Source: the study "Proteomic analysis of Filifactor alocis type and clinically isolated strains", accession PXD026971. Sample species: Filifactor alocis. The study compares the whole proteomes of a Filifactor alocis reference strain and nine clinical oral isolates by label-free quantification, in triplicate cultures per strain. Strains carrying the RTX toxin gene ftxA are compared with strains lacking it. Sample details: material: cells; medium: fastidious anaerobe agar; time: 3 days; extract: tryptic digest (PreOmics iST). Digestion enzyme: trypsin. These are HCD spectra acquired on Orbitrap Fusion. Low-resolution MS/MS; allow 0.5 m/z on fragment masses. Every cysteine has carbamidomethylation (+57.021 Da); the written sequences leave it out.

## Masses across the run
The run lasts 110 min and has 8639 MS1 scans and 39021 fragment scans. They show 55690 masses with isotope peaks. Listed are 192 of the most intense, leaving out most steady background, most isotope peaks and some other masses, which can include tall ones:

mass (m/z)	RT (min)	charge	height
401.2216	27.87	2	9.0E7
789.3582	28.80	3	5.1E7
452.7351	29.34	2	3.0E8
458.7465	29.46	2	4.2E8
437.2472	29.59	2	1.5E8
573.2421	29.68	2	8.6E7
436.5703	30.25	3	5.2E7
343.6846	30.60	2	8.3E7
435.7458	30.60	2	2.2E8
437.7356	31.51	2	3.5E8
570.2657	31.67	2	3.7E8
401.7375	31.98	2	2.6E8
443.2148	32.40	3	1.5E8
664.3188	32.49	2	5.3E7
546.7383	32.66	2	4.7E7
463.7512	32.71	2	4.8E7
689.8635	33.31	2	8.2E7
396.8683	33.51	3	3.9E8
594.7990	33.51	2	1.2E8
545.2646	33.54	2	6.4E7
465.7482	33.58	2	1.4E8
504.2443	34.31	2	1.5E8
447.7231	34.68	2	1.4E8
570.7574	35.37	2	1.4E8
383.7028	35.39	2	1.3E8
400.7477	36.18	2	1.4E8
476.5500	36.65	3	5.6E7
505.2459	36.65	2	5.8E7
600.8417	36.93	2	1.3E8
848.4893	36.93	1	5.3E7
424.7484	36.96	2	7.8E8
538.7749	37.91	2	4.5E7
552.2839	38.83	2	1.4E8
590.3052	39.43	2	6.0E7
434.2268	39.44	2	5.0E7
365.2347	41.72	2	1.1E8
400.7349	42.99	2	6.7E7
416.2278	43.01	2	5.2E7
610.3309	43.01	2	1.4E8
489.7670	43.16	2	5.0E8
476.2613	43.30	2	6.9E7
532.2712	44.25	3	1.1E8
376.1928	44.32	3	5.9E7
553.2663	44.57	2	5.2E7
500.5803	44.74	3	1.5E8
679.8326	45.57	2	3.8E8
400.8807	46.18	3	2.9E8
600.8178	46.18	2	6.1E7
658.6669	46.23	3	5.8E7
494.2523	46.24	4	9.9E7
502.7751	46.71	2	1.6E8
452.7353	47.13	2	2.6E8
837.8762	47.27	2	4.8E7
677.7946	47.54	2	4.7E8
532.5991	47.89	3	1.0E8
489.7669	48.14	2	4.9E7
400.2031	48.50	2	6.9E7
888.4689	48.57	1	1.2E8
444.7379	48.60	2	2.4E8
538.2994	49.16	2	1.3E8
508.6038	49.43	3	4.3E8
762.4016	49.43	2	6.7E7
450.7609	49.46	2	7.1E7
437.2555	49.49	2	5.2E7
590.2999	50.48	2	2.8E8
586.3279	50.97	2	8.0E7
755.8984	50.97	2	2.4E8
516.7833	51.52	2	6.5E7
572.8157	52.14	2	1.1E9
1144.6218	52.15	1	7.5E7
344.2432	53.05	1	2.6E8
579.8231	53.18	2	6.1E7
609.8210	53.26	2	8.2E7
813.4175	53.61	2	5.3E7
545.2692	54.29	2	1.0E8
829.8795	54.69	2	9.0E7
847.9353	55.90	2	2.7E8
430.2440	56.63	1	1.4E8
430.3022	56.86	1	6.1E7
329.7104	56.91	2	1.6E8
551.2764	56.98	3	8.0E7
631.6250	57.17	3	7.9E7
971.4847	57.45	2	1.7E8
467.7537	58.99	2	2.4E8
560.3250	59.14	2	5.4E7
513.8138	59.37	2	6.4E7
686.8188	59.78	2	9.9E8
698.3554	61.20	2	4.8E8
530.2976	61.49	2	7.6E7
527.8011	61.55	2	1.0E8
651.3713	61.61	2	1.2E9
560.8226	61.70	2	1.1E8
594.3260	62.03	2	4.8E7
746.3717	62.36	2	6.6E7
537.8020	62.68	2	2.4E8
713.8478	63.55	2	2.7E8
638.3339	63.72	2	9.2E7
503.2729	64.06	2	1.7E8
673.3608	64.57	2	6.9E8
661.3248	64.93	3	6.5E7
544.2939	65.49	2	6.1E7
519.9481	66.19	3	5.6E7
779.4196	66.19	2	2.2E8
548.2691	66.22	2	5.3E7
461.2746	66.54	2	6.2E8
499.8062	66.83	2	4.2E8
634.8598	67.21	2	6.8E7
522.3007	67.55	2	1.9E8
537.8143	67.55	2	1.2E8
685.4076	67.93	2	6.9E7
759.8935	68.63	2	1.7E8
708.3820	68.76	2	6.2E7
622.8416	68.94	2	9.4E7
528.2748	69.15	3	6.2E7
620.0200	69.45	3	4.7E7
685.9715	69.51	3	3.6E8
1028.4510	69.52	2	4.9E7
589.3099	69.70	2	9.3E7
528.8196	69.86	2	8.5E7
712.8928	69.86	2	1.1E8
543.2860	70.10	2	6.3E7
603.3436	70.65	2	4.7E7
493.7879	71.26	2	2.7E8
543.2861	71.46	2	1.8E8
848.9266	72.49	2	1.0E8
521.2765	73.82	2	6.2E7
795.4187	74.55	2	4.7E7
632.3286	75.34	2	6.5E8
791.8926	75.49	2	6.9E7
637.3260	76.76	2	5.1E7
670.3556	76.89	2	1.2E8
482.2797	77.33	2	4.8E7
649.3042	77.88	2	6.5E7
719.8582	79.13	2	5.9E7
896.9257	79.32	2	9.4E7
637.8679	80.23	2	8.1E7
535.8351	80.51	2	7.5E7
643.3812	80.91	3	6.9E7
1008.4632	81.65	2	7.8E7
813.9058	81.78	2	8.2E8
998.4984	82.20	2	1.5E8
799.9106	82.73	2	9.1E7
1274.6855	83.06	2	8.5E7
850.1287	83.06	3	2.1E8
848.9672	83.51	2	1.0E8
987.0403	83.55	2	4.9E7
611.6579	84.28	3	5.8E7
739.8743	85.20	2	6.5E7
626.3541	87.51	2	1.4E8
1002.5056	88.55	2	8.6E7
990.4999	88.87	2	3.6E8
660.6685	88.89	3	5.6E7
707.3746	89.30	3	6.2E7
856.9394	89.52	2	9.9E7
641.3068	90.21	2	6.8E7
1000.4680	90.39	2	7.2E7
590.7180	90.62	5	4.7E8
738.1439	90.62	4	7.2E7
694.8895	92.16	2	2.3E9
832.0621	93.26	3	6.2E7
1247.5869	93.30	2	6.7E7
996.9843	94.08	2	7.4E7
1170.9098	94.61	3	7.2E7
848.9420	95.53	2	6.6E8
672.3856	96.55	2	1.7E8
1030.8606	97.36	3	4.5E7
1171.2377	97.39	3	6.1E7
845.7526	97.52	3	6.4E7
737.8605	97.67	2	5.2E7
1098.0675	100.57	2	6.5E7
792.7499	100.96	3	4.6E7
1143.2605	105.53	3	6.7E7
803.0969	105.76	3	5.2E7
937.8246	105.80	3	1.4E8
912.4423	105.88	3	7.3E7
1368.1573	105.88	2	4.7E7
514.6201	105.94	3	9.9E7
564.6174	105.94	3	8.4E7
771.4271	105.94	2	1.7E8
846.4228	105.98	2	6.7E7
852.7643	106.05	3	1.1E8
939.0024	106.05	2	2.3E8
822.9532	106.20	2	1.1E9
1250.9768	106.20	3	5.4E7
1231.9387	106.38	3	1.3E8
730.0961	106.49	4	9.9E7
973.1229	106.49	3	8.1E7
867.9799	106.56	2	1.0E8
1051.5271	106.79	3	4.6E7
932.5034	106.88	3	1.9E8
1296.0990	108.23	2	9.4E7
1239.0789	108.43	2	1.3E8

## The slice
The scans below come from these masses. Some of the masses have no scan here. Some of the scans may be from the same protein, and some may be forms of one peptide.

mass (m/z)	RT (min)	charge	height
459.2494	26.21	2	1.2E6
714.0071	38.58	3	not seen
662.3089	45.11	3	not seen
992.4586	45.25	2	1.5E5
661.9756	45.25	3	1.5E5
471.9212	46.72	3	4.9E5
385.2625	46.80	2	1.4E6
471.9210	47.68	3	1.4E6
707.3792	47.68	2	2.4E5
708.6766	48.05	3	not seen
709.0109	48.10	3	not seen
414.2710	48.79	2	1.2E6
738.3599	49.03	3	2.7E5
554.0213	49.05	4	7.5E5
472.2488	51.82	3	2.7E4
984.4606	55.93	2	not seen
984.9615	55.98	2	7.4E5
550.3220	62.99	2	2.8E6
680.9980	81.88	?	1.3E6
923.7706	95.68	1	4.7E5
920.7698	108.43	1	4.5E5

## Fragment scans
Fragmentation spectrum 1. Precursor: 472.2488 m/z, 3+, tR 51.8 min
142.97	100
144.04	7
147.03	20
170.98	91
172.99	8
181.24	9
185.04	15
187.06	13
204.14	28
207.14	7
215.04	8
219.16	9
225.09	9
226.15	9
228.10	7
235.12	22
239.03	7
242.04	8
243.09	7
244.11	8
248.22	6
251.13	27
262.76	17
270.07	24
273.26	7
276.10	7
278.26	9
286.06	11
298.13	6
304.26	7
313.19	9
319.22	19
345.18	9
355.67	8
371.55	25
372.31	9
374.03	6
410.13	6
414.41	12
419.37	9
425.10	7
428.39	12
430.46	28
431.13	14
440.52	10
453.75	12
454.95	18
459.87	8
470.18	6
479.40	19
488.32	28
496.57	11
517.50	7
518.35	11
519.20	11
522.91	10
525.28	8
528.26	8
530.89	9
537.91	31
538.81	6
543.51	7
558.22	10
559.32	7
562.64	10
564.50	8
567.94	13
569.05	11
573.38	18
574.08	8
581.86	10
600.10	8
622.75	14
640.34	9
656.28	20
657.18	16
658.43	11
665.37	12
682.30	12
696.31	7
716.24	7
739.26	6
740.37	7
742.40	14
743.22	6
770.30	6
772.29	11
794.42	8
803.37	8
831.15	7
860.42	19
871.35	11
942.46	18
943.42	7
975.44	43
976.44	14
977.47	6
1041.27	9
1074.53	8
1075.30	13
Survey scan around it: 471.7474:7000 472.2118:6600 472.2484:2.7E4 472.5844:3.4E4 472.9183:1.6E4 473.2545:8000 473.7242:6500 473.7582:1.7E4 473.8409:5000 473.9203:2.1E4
Peak identities: 147.03 [y1+]; 204.14 [y2+]; 319.22 [y3+]; 519.20 [y5+]; 656.28 [y6+]; 803.37 [y7+]; 860.42 [y8+]; 975.44 [y9+]; 488.32 [y9++]; 1074.53 [y10+]; 537.91 [y10++]; 573.38 [y11++]; 622.75 [y12++]; 170.98 [b2+]; 270.07 [b3+]; 187.06 [y2-NH3+]; 142.97 [a2+]; 313.19 [a4+]; 976.44 [y9+ 13C]
Candidate: AVVAVDGFHTVN[Deamidated]GK
Match probability: 0.98
Close rivals: -
Protein: Efflux transporter, RND family, MFP subunit (HMPREF0389_01562, D6GTX2)

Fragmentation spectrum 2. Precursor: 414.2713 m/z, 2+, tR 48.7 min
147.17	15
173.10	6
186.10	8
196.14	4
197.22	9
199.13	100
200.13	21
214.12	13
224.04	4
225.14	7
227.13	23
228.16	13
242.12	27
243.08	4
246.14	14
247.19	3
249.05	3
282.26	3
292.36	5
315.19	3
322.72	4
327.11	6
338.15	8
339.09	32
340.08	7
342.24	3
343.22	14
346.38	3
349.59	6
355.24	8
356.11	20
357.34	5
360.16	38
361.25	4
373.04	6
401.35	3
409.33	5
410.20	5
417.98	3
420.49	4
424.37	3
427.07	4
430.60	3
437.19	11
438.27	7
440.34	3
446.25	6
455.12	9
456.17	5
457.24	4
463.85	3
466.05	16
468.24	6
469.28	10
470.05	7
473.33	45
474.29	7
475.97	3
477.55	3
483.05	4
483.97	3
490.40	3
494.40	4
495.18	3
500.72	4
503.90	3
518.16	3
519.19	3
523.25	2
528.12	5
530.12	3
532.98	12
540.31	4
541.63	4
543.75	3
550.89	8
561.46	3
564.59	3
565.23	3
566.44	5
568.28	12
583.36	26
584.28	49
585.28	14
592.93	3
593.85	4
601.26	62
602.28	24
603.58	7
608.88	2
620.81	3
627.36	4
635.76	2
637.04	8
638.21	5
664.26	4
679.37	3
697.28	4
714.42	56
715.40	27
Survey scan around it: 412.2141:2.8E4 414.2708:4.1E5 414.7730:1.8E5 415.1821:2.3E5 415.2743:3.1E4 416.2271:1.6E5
Peak identities: 147.17 [y1+]; 246.14 [y2+]; 360.16 [y3+]; 473.33 [y4+]; 601.26 [y5+]; 714.42 [y6+]; 227.13 [b2+]; 355.24 [b3+]; 468.24 [b4+]; 343.22 [y3-NH3+]; 583.36 [y5-H2O+]; 584.28 [y5-NH3+]; 338.15 [b3-NH3+]; 199.13 [a2+]; 361.25 [y3+ 13C]; 474.29 [y4+ 13C]; 585.28 [y5-NH3+ 13C]; 602.28 [y5+ 13C]; 715.40 [y6+ 13C]
Candidate: ILQINVK
Match probability: 0.99
Close rivals: -
Protein: Efflux transporter, RND family, MFP subunit (HMPREF0389_01562, D6GTX2)

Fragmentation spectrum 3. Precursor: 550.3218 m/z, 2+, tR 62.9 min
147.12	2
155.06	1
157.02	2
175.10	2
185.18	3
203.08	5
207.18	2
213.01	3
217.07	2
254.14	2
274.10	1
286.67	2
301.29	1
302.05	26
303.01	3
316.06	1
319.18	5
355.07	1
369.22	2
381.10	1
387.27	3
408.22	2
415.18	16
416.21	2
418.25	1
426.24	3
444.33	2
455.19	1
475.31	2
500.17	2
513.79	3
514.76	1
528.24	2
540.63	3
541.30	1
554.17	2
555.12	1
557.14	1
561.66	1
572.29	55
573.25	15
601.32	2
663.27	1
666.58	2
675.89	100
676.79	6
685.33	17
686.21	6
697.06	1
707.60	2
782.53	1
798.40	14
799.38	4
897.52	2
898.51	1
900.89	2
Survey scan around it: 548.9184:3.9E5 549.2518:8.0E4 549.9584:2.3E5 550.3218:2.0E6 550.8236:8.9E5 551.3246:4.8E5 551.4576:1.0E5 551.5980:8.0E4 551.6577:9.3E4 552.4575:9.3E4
Peak identities: 319.18 [y3+]; 475.31 [y5+]; 572.29 [y6+]; 286.67 [y6++]; 685.33 [y7+]; 798.40 [y8+]; 897.52 [y9+]; 203.08 [b2+]; 302.05 [b3+]; 415.18 [b4+]; 528.24 [b5+]; 175.10 [a2+]; 387.27 [a4+]; 416.21 [b4+ 13C]; 573.25 [y6+ 13C]; 686.21 [y7+ 13C]; 799.38 [y8+ 13C]; 898.51 [y9+ 13C]
Candidate: SDVLIPGVTAK
Match probability: 0.99
Close rivals: -
Protein: Efflux transporter, RND family, MFP subunit (HMPREF0389_01562, D6GTX2)

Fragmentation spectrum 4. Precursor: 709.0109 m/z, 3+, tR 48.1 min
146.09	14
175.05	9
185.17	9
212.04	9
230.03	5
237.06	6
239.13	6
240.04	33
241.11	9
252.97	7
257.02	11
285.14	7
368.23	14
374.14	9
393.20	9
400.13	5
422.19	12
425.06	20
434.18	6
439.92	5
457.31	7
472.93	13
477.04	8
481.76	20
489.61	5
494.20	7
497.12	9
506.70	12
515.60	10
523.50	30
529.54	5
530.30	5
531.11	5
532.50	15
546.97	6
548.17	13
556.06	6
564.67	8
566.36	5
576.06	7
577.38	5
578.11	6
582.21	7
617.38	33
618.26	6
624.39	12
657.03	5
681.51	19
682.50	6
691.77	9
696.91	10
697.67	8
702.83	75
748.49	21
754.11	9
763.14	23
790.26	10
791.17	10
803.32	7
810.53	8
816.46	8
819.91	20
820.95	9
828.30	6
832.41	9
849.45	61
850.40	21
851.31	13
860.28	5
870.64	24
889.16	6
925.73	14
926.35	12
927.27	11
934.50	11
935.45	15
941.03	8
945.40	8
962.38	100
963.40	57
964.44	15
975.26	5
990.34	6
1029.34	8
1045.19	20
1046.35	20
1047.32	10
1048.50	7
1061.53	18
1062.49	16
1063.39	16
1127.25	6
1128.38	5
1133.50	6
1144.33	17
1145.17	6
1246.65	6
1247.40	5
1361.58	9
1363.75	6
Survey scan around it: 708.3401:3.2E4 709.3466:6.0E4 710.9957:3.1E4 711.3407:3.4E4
Peak identities: 175.05 [y1+]; 374.14 [y3+]; 617.38 [y5+]; 748.49 [y6+]; 849.45 [y7+]; 962.38 [y8+]; 481.76 [y8++]; 1061.53 [y9+]; 1246.65 [y11+]; 1361.58 [y12+]; 681.51 [y12++]; 819.91 [y14++]; 870.64 [y15++]; 934.50 [y16++]; 257.02 [b2+]; 532.50 [b9++]; 285.14 [y2-H2O+]; 832.41 [y7-NH3+]; 945.40 [y8-NH3+]; 239.13 [b2-H2O+]; 240.04 [b2-NH3+]; 860.28 [b7-H2O+]; 763.14 [y13++ or b6+]; 702.83 [precursor-H2O+++]; 618.26 [y5+ 13C]; 850.40 [y7+ 13C]; 963.40 [y8+ 13C]
Candidate: QQQTNYDNAVITMNEAKR isolated at M+1
Match probability: 0.99
Close rivals: -
Protein: Efflux transporter, RND family, MFP subunit (HMPREF0389_01562, D6GTX2)

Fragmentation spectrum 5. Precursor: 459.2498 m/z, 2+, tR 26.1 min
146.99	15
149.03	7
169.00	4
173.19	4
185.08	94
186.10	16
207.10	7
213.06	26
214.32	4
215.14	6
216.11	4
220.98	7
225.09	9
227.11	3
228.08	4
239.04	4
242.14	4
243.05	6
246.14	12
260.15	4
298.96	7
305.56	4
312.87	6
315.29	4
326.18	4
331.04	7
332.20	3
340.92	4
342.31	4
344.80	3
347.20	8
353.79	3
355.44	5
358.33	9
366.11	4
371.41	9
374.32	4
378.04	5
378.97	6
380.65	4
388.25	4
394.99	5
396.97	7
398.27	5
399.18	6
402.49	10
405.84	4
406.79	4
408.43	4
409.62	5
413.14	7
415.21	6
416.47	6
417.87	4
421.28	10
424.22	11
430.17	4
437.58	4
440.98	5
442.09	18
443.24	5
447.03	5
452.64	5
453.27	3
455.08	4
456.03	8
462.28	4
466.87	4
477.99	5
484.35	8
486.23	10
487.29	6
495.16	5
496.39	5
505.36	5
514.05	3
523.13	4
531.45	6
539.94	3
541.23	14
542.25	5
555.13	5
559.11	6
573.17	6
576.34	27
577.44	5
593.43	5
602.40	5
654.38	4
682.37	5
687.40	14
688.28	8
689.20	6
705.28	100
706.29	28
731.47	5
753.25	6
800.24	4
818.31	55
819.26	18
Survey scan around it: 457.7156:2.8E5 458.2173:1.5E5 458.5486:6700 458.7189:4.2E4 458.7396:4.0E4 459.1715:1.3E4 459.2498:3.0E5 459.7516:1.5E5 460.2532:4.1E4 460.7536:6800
Peak identities: 146.99 [y1+]; 246.14 [y2+]; 347.20 [y3+]; 576.34 [y5+]; 705.28 [y6+]; 818.31 [y7+]; 213.06 [b2+]; 228.08 [y2-H2O+]; 185.08 [a2+]; 577.44 [y5+ 13C]; 706.29 [y6+ 13C]; 819.26 [y7+ 13C]
Candidate: VLEDNTVK
Match probability: 0.80
Close rivals: -
Protein: Efflux transporter, RND family, MFP subunit (HMPREF0389_01562, D6GTX2), if the peptide is right

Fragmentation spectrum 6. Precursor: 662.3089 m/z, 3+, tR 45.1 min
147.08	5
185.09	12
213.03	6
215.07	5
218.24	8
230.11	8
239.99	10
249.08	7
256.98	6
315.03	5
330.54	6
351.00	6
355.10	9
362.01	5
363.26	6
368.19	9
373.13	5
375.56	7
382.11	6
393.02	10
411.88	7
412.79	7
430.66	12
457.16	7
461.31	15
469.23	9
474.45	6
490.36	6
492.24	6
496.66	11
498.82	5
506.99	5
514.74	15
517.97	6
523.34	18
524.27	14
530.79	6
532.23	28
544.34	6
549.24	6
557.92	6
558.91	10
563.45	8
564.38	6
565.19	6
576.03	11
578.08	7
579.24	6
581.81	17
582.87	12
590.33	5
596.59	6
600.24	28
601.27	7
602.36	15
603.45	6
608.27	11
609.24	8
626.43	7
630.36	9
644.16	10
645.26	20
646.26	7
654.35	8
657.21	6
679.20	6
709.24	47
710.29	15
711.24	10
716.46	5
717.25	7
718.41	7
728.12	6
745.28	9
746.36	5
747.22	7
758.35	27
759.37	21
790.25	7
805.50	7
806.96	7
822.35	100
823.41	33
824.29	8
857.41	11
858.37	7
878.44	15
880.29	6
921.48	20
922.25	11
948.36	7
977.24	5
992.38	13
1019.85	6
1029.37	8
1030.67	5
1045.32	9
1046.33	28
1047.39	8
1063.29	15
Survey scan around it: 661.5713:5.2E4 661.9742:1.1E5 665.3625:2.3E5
Peak identities: 147.08 [y1+]; 218.24 [y2+]; 608.27 [y5+]; 709.24 [y6+]; 355.10 [y6++]; 822.35 [y7+]; 921.48 [y8+]; 600.24 [b5+]; 878.44 [b7+]; 1063.29 [b9+]; 532.23 [b9++]; 581.81 [b10++]; 602.36 [y11-H2O++]; 239.99 [b2-NH3+]; 368.19 [b3-NH3+]; 469.23 [b4-NH3+]; 745.28 [b6-H2O+]; 523.34 [b9-H2O++]; 461.31 [y8++ or y4+]; 496.66 [b8++ or y9++]; 992.38 [b8+ or y9+]; 601.27 [b5+ 13C]; 710.29 [y6+ 13C]; 823.41 [y7+ 13C]
Candidate: QQQTNYDNAVITM[Oxidation]NEAK isolated at M+1
Match probability: 0.99
Close rivals: -
Protein: Efflux transporter, RND family, MFP subunit (HMPREF0389_01562, D6GTX2)

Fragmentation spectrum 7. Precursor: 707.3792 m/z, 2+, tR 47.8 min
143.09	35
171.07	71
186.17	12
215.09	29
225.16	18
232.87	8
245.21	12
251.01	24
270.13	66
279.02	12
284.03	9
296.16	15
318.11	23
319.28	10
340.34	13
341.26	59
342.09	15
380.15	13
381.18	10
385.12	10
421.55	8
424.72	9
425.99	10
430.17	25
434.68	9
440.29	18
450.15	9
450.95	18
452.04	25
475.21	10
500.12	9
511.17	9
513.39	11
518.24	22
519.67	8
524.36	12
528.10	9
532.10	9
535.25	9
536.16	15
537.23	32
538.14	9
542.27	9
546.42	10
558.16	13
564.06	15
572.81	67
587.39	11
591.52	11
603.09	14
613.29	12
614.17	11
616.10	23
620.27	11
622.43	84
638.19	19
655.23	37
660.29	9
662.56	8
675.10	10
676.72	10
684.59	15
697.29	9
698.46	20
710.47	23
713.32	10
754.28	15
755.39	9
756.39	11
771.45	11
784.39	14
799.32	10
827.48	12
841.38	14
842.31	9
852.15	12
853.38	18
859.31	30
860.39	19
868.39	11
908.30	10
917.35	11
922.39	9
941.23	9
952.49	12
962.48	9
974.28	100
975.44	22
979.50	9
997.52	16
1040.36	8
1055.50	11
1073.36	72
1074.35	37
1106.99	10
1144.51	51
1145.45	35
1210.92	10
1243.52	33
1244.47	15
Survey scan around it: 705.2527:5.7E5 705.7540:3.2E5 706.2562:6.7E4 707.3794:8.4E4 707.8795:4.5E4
Against scan 1, this peptide measures about 0.98 Da lighter. The peaks in common include scan 1's b2+, b3+ and y12++.
Peak identities: 318.11 [y3+]; 518.24 [y5+]; 655.23 [y6+]; 859.31 [y8+]; 974.28 [y9+]; 1073.36 [y10+]; 1144.51 [y11+]; 572.81 [y11++]; 1243.52 [y12+]; 622.43 [y12++]; 171.07 [b2+]; 270.13 [b3+]; 341.26 [b4+]; 440.29 [b5+]; 997.52 [b10+]; 979.50 [b10-H2O+]; 143.09 [a2+]; 537.23 [y10++ or b6-H2O+]; 698.46 [precursor-H2O++]; 860.39 [y8+ 13C]; 975.44 [y9+ 13C]; 1074.35 [y10+ 13C]; 1145.45 [y11+ 13C]; 1244.47 [y12+ 13C]
Candidate: AVVAVDGFHTVNGK
Match probability: 0.99
Close rivals: -
Protein: Efflux transporter, RND family, MFP subunit (HMPREF0389_01562, D6GTX2)

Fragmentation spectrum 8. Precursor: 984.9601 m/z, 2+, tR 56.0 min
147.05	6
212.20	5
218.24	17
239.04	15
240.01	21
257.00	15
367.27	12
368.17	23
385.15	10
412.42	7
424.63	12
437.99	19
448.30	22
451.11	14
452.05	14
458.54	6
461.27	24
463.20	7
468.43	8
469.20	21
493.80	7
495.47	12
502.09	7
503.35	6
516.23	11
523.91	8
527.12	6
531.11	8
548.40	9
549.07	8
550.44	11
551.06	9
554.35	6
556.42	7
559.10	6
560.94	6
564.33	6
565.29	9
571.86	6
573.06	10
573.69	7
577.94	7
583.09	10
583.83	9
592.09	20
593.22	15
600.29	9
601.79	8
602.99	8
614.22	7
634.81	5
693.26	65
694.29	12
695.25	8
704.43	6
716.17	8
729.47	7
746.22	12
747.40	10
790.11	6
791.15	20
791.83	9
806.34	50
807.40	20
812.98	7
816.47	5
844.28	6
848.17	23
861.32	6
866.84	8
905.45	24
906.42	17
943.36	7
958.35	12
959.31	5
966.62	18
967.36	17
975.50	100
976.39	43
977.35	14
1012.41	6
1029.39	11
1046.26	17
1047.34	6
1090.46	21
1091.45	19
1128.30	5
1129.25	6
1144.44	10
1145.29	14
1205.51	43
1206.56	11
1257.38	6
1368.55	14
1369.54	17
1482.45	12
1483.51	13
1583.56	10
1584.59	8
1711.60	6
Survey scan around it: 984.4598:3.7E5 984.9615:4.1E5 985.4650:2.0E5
Peak identities: 147.05 [y1+]; 218.24 [y2+]; 461.27 [y4+]; 592.09 [y5+]; 693.26 [y6+]; 806.34 [y7+]; 905.45 [y8+]; 1090.46 [y10+]; 1205.51 [y11+]; 1368.55 [y12+]; 1583.56 [y14+]; 1711.60 [y15+]; 257.00 [b2+]; 385.15 [b3+]; 600.29 [b5+]; 239.04 [b2-H2O+]; 240.01 [b2-NH3+]; 368.17 [b3-NH3+]; 469.20 [b4-NH3+]; 583.09 [b5-NH3+]; 746.22 [b6-NH3+]; 861.32 [b7-NH3+]; 1046.26 [b9-NH3+]; 1144.44 [b10-H2O+]; 1257.38 [b11-H2O+]; 975.50 [precursor-H2O++]; 694.29 [y6+ 13C]; 807.40 [y7+ 13C]; 906.42 [y8+ 13C]; 1047.34 [b9-NH3+ 13C]; 1206.56 [y11+ 13C]; 1584.59 [y14+ 13C]
Candidate: QQQTNYDNAVITMNEAK isolated at M+1
Match probability: 0.98
Close rivals: -
Protein: Efflux transporter, RND family, MFP subunit (HMPREF0389_01562, D6GTX2)

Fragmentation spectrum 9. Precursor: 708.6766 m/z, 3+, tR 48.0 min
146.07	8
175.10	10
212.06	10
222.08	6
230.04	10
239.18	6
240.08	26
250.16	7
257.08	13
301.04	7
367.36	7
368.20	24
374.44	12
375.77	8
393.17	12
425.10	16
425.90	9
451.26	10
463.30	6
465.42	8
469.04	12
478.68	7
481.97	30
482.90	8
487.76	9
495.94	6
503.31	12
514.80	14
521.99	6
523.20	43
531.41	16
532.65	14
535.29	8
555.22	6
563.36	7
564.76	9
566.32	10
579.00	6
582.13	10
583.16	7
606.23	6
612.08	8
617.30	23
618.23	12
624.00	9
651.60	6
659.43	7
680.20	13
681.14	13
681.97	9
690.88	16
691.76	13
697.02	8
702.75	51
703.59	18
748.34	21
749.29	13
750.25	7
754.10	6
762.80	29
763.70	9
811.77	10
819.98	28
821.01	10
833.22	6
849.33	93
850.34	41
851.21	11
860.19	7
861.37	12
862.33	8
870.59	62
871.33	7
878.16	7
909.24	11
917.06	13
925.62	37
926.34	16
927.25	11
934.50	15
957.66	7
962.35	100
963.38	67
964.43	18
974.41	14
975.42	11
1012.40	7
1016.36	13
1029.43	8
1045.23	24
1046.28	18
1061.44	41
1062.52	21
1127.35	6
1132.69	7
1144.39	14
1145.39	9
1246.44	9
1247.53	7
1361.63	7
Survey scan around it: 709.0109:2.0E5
Peak identities: 175.10 [y1+]; 503.31 [y4+]; 617.30 [y5+]; 748.34 [y6+]; 849.33 [y7+]; 425.10 [y7++]; 962.35 [y8+]; 481.97 [y8++]; 1061.44 [y9+]; 531.41 [y9++]; 1246.44 [y11+]; 624.00 [y11++]; 1361.63 [y12+]; 762.80 [y13++]; 819.98 [y14++]; 870.59 [y15++]; 934.50 [y16++]; 257.08 [b2+]; 878.16 [b7+]; 925.62 [y16-H2O++]; 860.19 [b7-H2O+]; 974.41 [b8-H2O+]; 523.20 [b9-H2O++]; 1144.39 [b10-H2O+]; 582.13 [b10++ or b5-H2O+]; 702.75 [precursor-H2O+++]; 618.23 [y5+ 13C]; 749.29 [y6+ 13C]; 850.34 [y7+ 13C]; 963.38 [y8+ 13C]; 1062.52 [y9+ 13C]; 1145.39 [b10-H2O+ 13C]; 1247.53 [y11+ 13C]
Candidate: QQQTNYDNAVITMNEAKR
Match probability: 0.99
Close rivals: -
Protein: Efflux transporter, RND family, MFP subunit (HMPREF0389_01562, D6GTX2)

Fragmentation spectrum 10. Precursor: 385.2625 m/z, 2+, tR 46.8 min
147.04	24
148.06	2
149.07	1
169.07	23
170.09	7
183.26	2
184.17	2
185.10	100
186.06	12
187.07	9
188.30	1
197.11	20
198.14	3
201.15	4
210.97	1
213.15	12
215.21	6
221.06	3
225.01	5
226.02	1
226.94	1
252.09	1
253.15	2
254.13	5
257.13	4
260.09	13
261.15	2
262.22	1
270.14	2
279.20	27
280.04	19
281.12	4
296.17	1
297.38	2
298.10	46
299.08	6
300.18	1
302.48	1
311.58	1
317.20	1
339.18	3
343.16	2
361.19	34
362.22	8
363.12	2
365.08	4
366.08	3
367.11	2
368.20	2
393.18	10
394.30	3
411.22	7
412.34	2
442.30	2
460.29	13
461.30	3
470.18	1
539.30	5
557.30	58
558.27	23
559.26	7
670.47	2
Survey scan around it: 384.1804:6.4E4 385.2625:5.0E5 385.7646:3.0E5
Peak identities: 147.04 [y1+]; 260.09 [y2+]; 361.19 [y3+]; 460.29 [y4+]; 557.30 [y5+]; 279.20 [y5++]; 213.15 [b2+]; 442.30 [y4-H2O+]; 539.30 [y5-H2O+]; 185.10 [a2+]; 362.22 [y3+ 13C]; 461.30 [y4+ 13C]; 558.27 [y5+ 13C]
Candidate: VIPVTIK
Match probability: 0.95
Close rivals: -
Protein: Efflux transporter, RND family, MFP subunit (HMPREF0389_01562, D6GTX2)

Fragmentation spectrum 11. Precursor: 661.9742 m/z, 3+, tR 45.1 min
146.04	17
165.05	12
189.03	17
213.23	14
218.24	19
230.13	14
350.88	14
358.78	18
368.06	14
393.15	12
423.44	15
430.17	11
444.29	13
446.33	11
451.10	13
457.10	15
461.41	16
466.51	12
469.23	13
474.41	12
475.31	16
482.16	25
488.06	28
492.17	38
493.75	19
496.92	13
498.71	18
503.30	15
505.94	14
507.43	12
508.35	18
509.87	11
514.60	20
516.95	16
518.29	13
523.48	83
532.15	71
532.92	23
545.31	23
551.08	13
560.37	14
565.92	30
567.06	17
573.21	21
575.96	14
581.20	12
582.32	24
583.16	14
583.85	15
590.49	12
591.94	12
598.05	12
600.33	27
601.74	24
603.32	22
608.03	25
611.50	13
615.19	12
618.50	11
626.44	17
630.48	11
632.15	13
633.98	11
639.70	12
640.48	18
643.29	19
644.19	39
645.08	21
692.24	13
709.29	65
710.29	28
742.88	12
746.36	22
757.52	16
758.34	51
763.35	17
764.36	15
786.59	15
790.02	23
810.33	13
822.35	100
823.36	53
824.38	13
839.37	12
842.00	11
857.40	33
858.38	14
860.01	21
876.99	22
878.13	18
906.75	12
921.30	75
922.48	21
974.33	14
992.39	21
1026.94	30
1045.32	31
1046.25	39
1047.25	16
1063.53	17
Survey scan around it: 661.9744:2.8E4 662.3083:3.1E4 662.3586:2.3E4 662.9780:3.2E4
Relative to scan 9, the neutral mass is about 140.11 Da lighter. Moved by the same mass: scan 9's y7+ to 709.29 (y6+ here), y8+ to 822.35 (y7+ here), y9+ to 921.30 (y8+ here).
Peak identities: 218.24 [y2+]; 709.29 [y6+]; 822.35 [y7+]; 921.30 [y8+]; 611.50 [y11++]; 600.33 [b5+]; 763.35 [b6+]; 1063.53 [b9+]; 532.15 [b9++]; 523.48 [b9-H2O++]; 461.41 [y8++ or y4+]; 496.92 [y9++ or b8++]; 992.39 [b8+ or y9+]; 710.29 [y6+ 13C]; 823.36 [y7+ 13C]; 922.48 [y8+ 13C]
Candidate: QQQTNYDNAVITM[Oxidation]NEAK
Match probability: 0.99
Close rivals: -
Protein: Efflux transporter, RND family, MFP subunit (HMPREF0389_01562, D6GTX2)

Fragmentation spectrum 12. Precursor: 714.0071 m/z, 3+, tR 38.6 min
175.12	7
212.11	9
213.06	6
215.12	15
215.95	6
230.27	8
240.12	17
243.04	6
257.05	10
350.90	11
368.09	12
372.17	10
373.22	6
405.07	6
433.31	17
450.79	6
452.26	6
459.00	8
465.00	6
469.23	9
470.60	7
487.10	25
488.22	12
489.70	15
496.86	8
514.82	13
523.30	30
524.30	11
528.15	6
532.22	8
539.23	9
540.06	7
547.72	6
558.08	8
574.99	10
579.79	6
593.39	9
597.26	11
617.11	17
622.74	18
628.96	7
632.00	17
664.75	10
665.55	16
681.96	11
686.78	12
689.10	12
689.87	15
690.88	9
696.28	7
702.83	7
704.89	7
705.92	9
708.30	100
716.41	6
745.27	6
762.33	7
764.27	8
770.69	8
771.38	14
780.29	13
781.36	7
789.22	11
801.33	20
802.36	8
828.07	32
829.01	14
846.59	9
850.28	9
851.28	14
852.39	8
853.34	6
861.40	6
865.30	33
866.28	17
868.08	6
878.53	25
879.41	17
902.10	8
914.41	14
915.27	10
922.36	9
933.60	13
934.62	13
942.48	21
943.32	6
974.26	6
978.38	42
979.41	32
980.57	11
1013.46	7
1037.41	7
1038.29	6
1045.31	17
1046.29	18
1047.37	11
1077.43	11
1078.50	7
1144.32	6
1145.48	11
Against scan 9, the neutral mass is about 15.99 Da heavier. The peaks in common include scan 9's b2+, y1+ and y5+. Moved by the same mass, divided by the ion's charge: that scan's y6+ to 764.27, y7+ to 865.30, y7++ to 433.31, y8+ to 978.38, y8++ to 489.70.
Peak identities: 175.12 [y1+]; 617.11 [y5+]; 764.27 [y6+]; 865.30 [y7+]; 433.31 [y7++]; 978.38 [y8+]; 489.70 [y8++]; 1077.43 [y9+]; 539.23 [y9++]; 574.99 [y10++]; 632.00 [y11++]; 770.69 [y13++]; 828.07 [y14++]; 878.53 [y15++]; 942.48 [y16++]; 257.05 [b2+]; 532.22 [b9++]; 368.09 [b3-NH3+]; 745.27 [b6-H2O+]; 523.30 [b9-H2O++]; 689.10 [y12++ or b12++]; 708.30 [precursor-H2O+++]; 866.28 [y7+ 13C]; 979.41 [y8+ 13C]; 1078.50 [y9+ 13C]
Candidate: QQQTNYDNAVITM[Oxidation]NEAKR
Match probability: 0.99
Close rivals: -
Protein: Efflux transporter, RND family, MFP subunit (HMPREF0389_01562, D6GTX2)

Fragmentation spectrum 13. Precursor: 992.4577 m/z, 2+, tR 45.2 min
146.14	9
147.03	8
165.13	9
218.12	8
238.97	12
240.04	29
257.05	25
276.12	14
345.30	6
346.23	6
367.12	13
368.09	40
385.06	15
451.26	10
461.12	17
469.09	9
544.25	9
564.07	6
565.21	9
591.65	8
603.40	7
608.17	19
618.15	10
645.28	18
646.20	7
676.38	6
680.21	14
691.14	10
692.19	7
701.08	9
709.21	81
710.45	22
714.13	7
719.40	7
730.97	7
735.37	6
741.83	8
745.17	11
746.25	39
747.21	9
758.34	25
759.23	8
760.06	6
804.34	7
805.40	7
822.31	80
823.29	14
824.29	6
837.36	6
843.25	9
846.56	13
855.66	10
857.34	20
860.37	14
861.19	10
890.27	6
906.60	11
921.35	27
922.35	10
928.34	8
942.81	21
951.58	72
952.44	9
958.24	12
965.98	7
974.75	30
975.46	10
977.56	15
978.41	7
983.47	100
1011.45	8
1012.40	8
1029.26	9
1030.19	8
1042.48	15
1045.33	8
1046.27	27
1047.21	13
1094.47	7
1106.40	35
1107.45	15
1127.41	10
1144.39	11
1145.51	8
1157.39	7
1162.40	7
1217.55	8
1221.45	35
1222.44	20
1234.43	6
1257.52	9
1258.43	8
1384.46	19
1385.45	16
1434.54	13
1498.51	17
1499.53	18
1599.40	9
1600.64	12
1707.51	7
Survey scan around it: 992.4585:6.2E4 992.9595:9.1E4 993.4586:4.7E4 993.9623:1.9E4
Same neutral mass as scan 11, in a different charge state and at about the same time. Recurring here: that scan's y2+, y6+, y7+ and y8+.
Peak identities: 147.03 [y1+]; 218.12 [y2+]; 461.12 [y4+]; 608.17 [y5+]; 709.21 [y6+]; 822.31 [y7+]; 921.35 [y8+]; 1106.40 [y10+]; 1221.45 [y11+]; 1384.46 [y12+]; 1498.51 [y13+]; 928.34 [y16++]; 257.05 [b2+]; 385.06 [b3+]; 1162.40 [b10+]; 691.14 [y6-H2O+]; 804.34 [y7-H2O+]; 805.40 [y7-NH3+]; 238.97 [b2-H2O+]; 240.04 [b2-NH3+]; 367.12 [b3-H2O+]; 368.09 [b3-NH3+]; 469.09 [b4-NH3+]; 745.17 [b6-H2O+]; 746.25 [b6-NH3+]; 1045.33 [b9-H2O+]; 1046.27 [b9-NH3+]; 1144.39 [b10-H2O+]; 1257.52 [b11-H2O+]; 735.37 [a6+]; 983.47 [precursor-H2O++]; 747.21 [b6-NH3+ 13C]; 823.29 [y7+ 13C]; 922.35 [y8+ 13C]; 1047.21 [b9-NH3+ 13C]; 1107.45 [y10+ 13C]; 1222.44 [y11+ 13C]; 1385.45 [y12+ 13C]; 1499.53 [y13+ 13C]
Candidate: QQQTNYDNAVITM[Oxidation]NEAK
Match probability: 0.99
Close rivals: -
Protein: Efflux transporter, RND family, MFP subunit (HMPREF0389_01562, D6GTX2)

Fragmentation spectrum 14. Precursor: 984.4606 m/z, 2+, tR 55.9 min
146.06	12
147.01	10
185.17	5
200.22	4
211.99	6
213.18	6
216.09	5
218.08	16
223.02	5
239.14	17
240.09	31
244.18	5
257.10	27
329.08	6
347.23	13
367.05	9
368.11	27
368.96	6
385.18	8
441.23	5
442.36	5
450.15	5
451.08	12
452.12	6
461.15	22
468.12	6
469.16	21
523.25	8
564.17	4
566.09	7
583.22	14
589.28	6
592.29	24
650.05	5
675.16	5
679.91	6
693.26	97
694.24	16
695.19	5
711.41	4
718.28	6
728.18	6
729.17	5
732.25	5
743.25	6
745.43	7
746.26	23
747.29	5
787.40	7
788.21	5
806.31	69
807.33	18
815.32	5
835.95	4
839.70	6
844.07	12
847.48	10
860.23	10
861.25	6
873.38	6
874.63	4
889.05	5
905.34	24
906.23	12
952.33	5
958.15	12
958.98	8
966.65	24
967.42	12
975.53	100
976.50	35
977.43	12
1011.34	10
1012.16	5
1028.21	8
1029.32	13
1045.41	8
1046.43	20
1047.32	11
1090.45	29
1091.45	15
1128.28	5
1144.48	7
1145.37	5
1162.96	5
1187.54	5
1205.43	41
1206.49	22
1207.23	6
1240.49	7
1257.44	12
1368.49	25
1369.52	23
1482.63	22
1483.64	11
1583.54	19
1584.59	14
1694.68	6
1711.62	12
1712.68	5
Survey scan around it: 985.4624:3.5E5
Relative to scan 11, this peptide measures about 15.99 Da lighter. Recurring here: scan 11's y2+. Moved by the same mass: that scan's y6+ to 693.26, y7+ to 806.31, y8+ to 905.34.
Peak identities: 218.08 [y2+]; 347.23 [y3+]; 461.15 [y4+]; 592.29 [y5+]; 693.26 [y6+]; 806.31 [y7+]; 905.34 [y8+]; 1090.45 [y10+]; 1205.43 [y11+]; 1368.49 [y12+]; 1482.63 [y13+]; 1583.54 [y14+]; 1711.62 [y15+]; 257.10 [b2+]; 385.18 [b3+]; 329.08 [y3-H2O+]; 675.16 [y6-H2O+]; 1187.54 [y11-H2O+]; 1694.68 [y15-NH3+]; 847.48 [y15-H2O++]; 239.14 [b2-H2O+]; 240.09 [b2-NH3+]; 367.05 [b3-H2O+]; 368.11 [b3-NH3+]; 468.12 [b4-H2O+]; 469.16 [b4-NH3+]; 583.22 [b5-NH3+]; 745.43 [b6-H2O+]; 746.26 [b6-NH3+]; 860.23 [b7-H2O+]; 1045.41 [b9-H2O+]; 1046.43 [b9-NH3+]; 1144.48 [b10-H2O+]; 1257.44 [b11-H2O+]; 975.53 [precursor-H2O++]; 368.96 [b3-NH3+ 13C]; 694.24 [y6+ 13C]; 747.29 [b6-NH3+ 13C]; 807.33 [y7+ 13C]; 906.23 [y8+ 13C]; 1047.32 [b9-NH3+ 13C]; 1091.45 [y10+ 13C]; 1206.49 [y11+ 13C]; 1369.52 [y12+ 13C]; 1483.64 [y13+ 13C]; 1584.59 [y14+ 13C]; 1712.68 [y15+ 13C]
Candidate: QQQTNYDNAVITMNEAK
Match probability: 0.99
Close rivals: -
Protein: Efflux transporter, RND family, MFP subunit (HMPREF0389_01562, D6GTX2)

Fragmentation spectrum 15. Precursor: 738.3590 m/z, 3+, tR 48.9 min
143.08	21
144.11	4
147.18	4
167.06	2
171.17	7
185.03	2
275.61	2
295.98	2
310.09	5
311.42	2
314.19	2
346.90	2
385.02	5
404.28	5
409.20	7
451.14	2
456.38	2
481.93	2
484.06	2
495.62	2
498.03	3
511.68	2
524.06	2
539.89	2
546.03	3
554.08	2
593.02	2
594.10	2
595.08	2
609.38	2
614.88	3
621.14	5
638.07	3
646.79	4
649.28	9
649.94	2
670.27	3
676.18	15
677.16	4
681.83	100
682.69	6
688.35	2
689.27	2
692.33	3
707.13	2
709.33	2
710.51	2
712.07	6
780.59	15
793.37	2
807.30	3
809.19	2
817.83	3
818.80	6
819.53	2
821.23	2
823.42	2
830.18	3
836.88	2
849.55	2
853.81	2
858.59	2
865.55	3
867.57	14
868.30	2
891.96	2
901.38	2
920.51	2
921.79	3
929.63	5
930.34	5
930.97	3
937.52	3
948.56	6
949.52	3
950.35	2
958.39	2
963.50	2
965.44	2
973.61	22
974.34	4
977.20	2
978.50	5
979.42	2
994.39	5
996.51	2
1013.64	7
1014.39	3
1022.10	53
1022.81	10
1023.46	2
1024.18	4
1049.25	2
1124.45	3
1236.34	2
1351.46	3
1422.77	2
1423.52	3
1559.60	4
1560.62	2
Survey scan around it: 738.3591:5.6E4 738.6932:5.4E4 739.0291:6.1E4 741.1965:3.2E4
Peak identities: 147.18 [y1+]; 310.09 [y2+]; 409.20 [y3+]; 937.52 [y7+]; 994.39 [y8+]; 1351.46 [y11+]; 676.18 [y11++]; 712.07 [y12++]; 1559.60 [y13+]; 780.59 [y13++]; 865.55 [y15++]; 973.61 [y17++]; 649.28 [y17+++]; 1022.10 [y18++]; 681.83 [y18+++]; 171.17 [b2+]; 484.06 [b5+]; 692.33 [y5-NH3+]; 143.08 [a2+]; 1560.62 [y13+ 13C]
Candidate: AVPSEAVHADLEGNNHYVYK
Match probability: 0.99
Close rivals: -
Protein: Efflux transporter, RND family, MFP subunit (HMPREF0389_01562, D6GTX2)

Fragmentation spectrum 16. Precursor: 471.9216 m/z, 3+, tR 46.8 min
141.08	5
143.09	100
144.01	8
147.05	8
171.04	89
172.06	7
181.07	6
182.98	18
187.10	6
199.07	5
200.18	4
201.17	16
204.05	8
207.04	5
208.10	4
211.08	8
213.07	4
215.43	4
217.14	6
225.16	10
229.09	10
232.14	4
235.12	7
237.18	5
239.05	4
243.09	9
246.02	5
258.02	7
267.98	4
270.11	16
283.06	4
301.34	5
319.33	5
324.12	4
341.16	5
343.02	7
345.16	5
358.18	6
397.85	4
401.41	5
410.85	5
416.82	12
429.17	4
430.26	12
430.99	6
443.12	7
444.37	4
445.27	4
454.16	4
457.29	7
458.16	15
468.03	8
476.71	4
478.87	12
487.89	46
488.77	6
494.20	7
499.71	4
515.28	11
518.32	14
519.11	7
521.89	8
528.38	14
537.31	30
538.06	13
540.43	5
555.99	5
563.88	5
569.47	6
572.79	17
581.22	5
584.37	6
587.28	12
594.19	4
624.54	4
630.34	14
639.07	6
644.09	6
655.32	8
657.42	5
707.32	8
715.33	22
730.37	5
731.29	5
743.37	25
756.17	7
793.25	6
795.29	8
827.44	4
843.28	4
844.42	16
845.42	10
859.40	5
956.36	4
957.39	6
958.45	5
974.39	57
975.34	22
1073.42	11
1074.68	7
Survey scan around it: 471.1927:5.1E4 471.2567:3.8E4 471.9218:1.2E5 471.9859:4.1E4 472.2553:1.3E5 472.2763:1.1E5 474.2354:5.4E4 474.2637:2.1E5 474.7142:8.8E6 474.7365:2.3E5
The same neutral mass as scan 7, in a different charge state. The peaks in common include that scan's b3+, b4+, y5+, y6+, y8+, y9+, y10+ and y11++.
Peak identities: 147.05 [y1+]; 204.05 [y2+]; 518.32 [y5+]; 655.32 [y6+]; 859.40 [y8+]; 430.26 [y8++]; 974.39 [y9+]; 487.89 [y9++]; 1073.42 [y10+]; 537.31 [y10++]; 572.79 [y11++]; 171.04 [b2+]; 270.11 [b3+]; 341.16 [b4+]; 478.87 [y9-H2O++]; 528.38 [y10-H2O++]; 143.09 [a2+]; 975.34 [y9+ 13C]
Candidate: AVVAVDGFHTVNGK
Match probability: 0.99
Close rivals: -
Protein: Efflux transporter, RND family, MFP subunit (HMPREF0389_01562, D6GTX2)

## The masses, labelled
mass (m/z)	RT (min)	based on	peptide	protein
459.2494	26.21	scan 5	VLEDNTVK (uncertain)	Efflux transporter, RND family, MFP subunit (D6GTX2), if the peptide is right
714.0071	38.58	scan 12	QQQTNYDNAVITM[Oxidation]NEAKR	Efflux transporter, RND family, MFP subunit (D6GTX2)
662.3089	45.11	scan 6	QQQTNYDNAVITM[Oxidation]NEAK isolated at M+1	Efflux transporter, RND family, MFP subunit (D6GTX2)
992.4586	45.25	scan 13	QQQTNYDNAVITM[Oxidation]NEAK	Efflux transporter, RND family, MFP subunit (D6GTX2)
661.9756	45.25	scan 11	QQQTNYDNAVITM[Oxidation]NEAK	Efflux transporter, RND family, MFP subunit (D6GTX2)
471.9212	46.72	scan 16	AVVAVDGFHTVNGK	Efflux transporter, RND family, MFP subunit (D6GTX2)
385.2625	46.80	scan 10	VIPVTIK	Efflux transporter, RND family, MFP subunit (D6GTX2)
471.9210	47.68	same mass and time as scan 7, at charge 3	AVVAVDGFHTVNGK	Efflux transporter, RND family, MFP subunit (D6GTX2)
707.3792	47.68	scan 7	AVVAVDGFHTVNGK	Efflux transporter, RND family, MFP subunit (D6GTX2)
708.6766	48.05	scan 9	QQQTNYDNAVITMNEAKR	Efflux transporter, RND family, MFP subunit (D6GTX2)
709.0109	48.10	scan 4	QQQTNYDNAVITMNEAKR isolated at M+1	Efflux transporter, RND family, MFP subunit (D6GTX2)
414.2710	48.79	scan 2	ILQINVK	Efflux transporter, RND family, MFP subunit (D6GTX2)
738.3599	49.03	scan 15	AVPSEAVHADLEGNNHYVYK	Efflux transporter, RND family, MFP subunit (D6GTX2)
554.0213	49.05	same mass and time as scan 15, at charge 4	AVPSEAVHADLEGNNHYVYK	Efflux transporter, RND family, MFP subunit (D6GTX2)
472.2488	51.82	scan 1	AVVAVDGFHTVN[Deamidated]GK	Efflux transporter, RND family, MFP subunit (D6GTX2)
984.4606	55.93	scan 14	QQQTNYDNAVITMNEAK	Efflux transporter, RND family, MFP subunit (D6GTX2)
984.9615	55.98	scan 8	QQQTNYDNAVITMNEAK isolated at M+1	Efflux transporter, RND family, MFP subunit (D6GTX2)
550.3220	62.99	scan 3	SDVLIPGVTAK	Efflux transporter, RND family, MFP subunit (D6GTX2)
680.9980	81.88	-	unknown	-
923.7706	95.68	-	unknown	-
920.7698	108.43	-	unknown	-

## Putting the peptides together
- Scans 1, 2, 3, 4, 6, 7, 8, 9, 10, 11, 12, 13, 14, 15 and 16: 7 peptides of Efflux transporter, RND family, MFP subunit (HMPREF0389_01562, D6GTX2). These scans cover residues 99-105, 148-165, 194-207, 328-334, 339-349 and 362-381 of its 454 residues. Scan 5 may belong here too.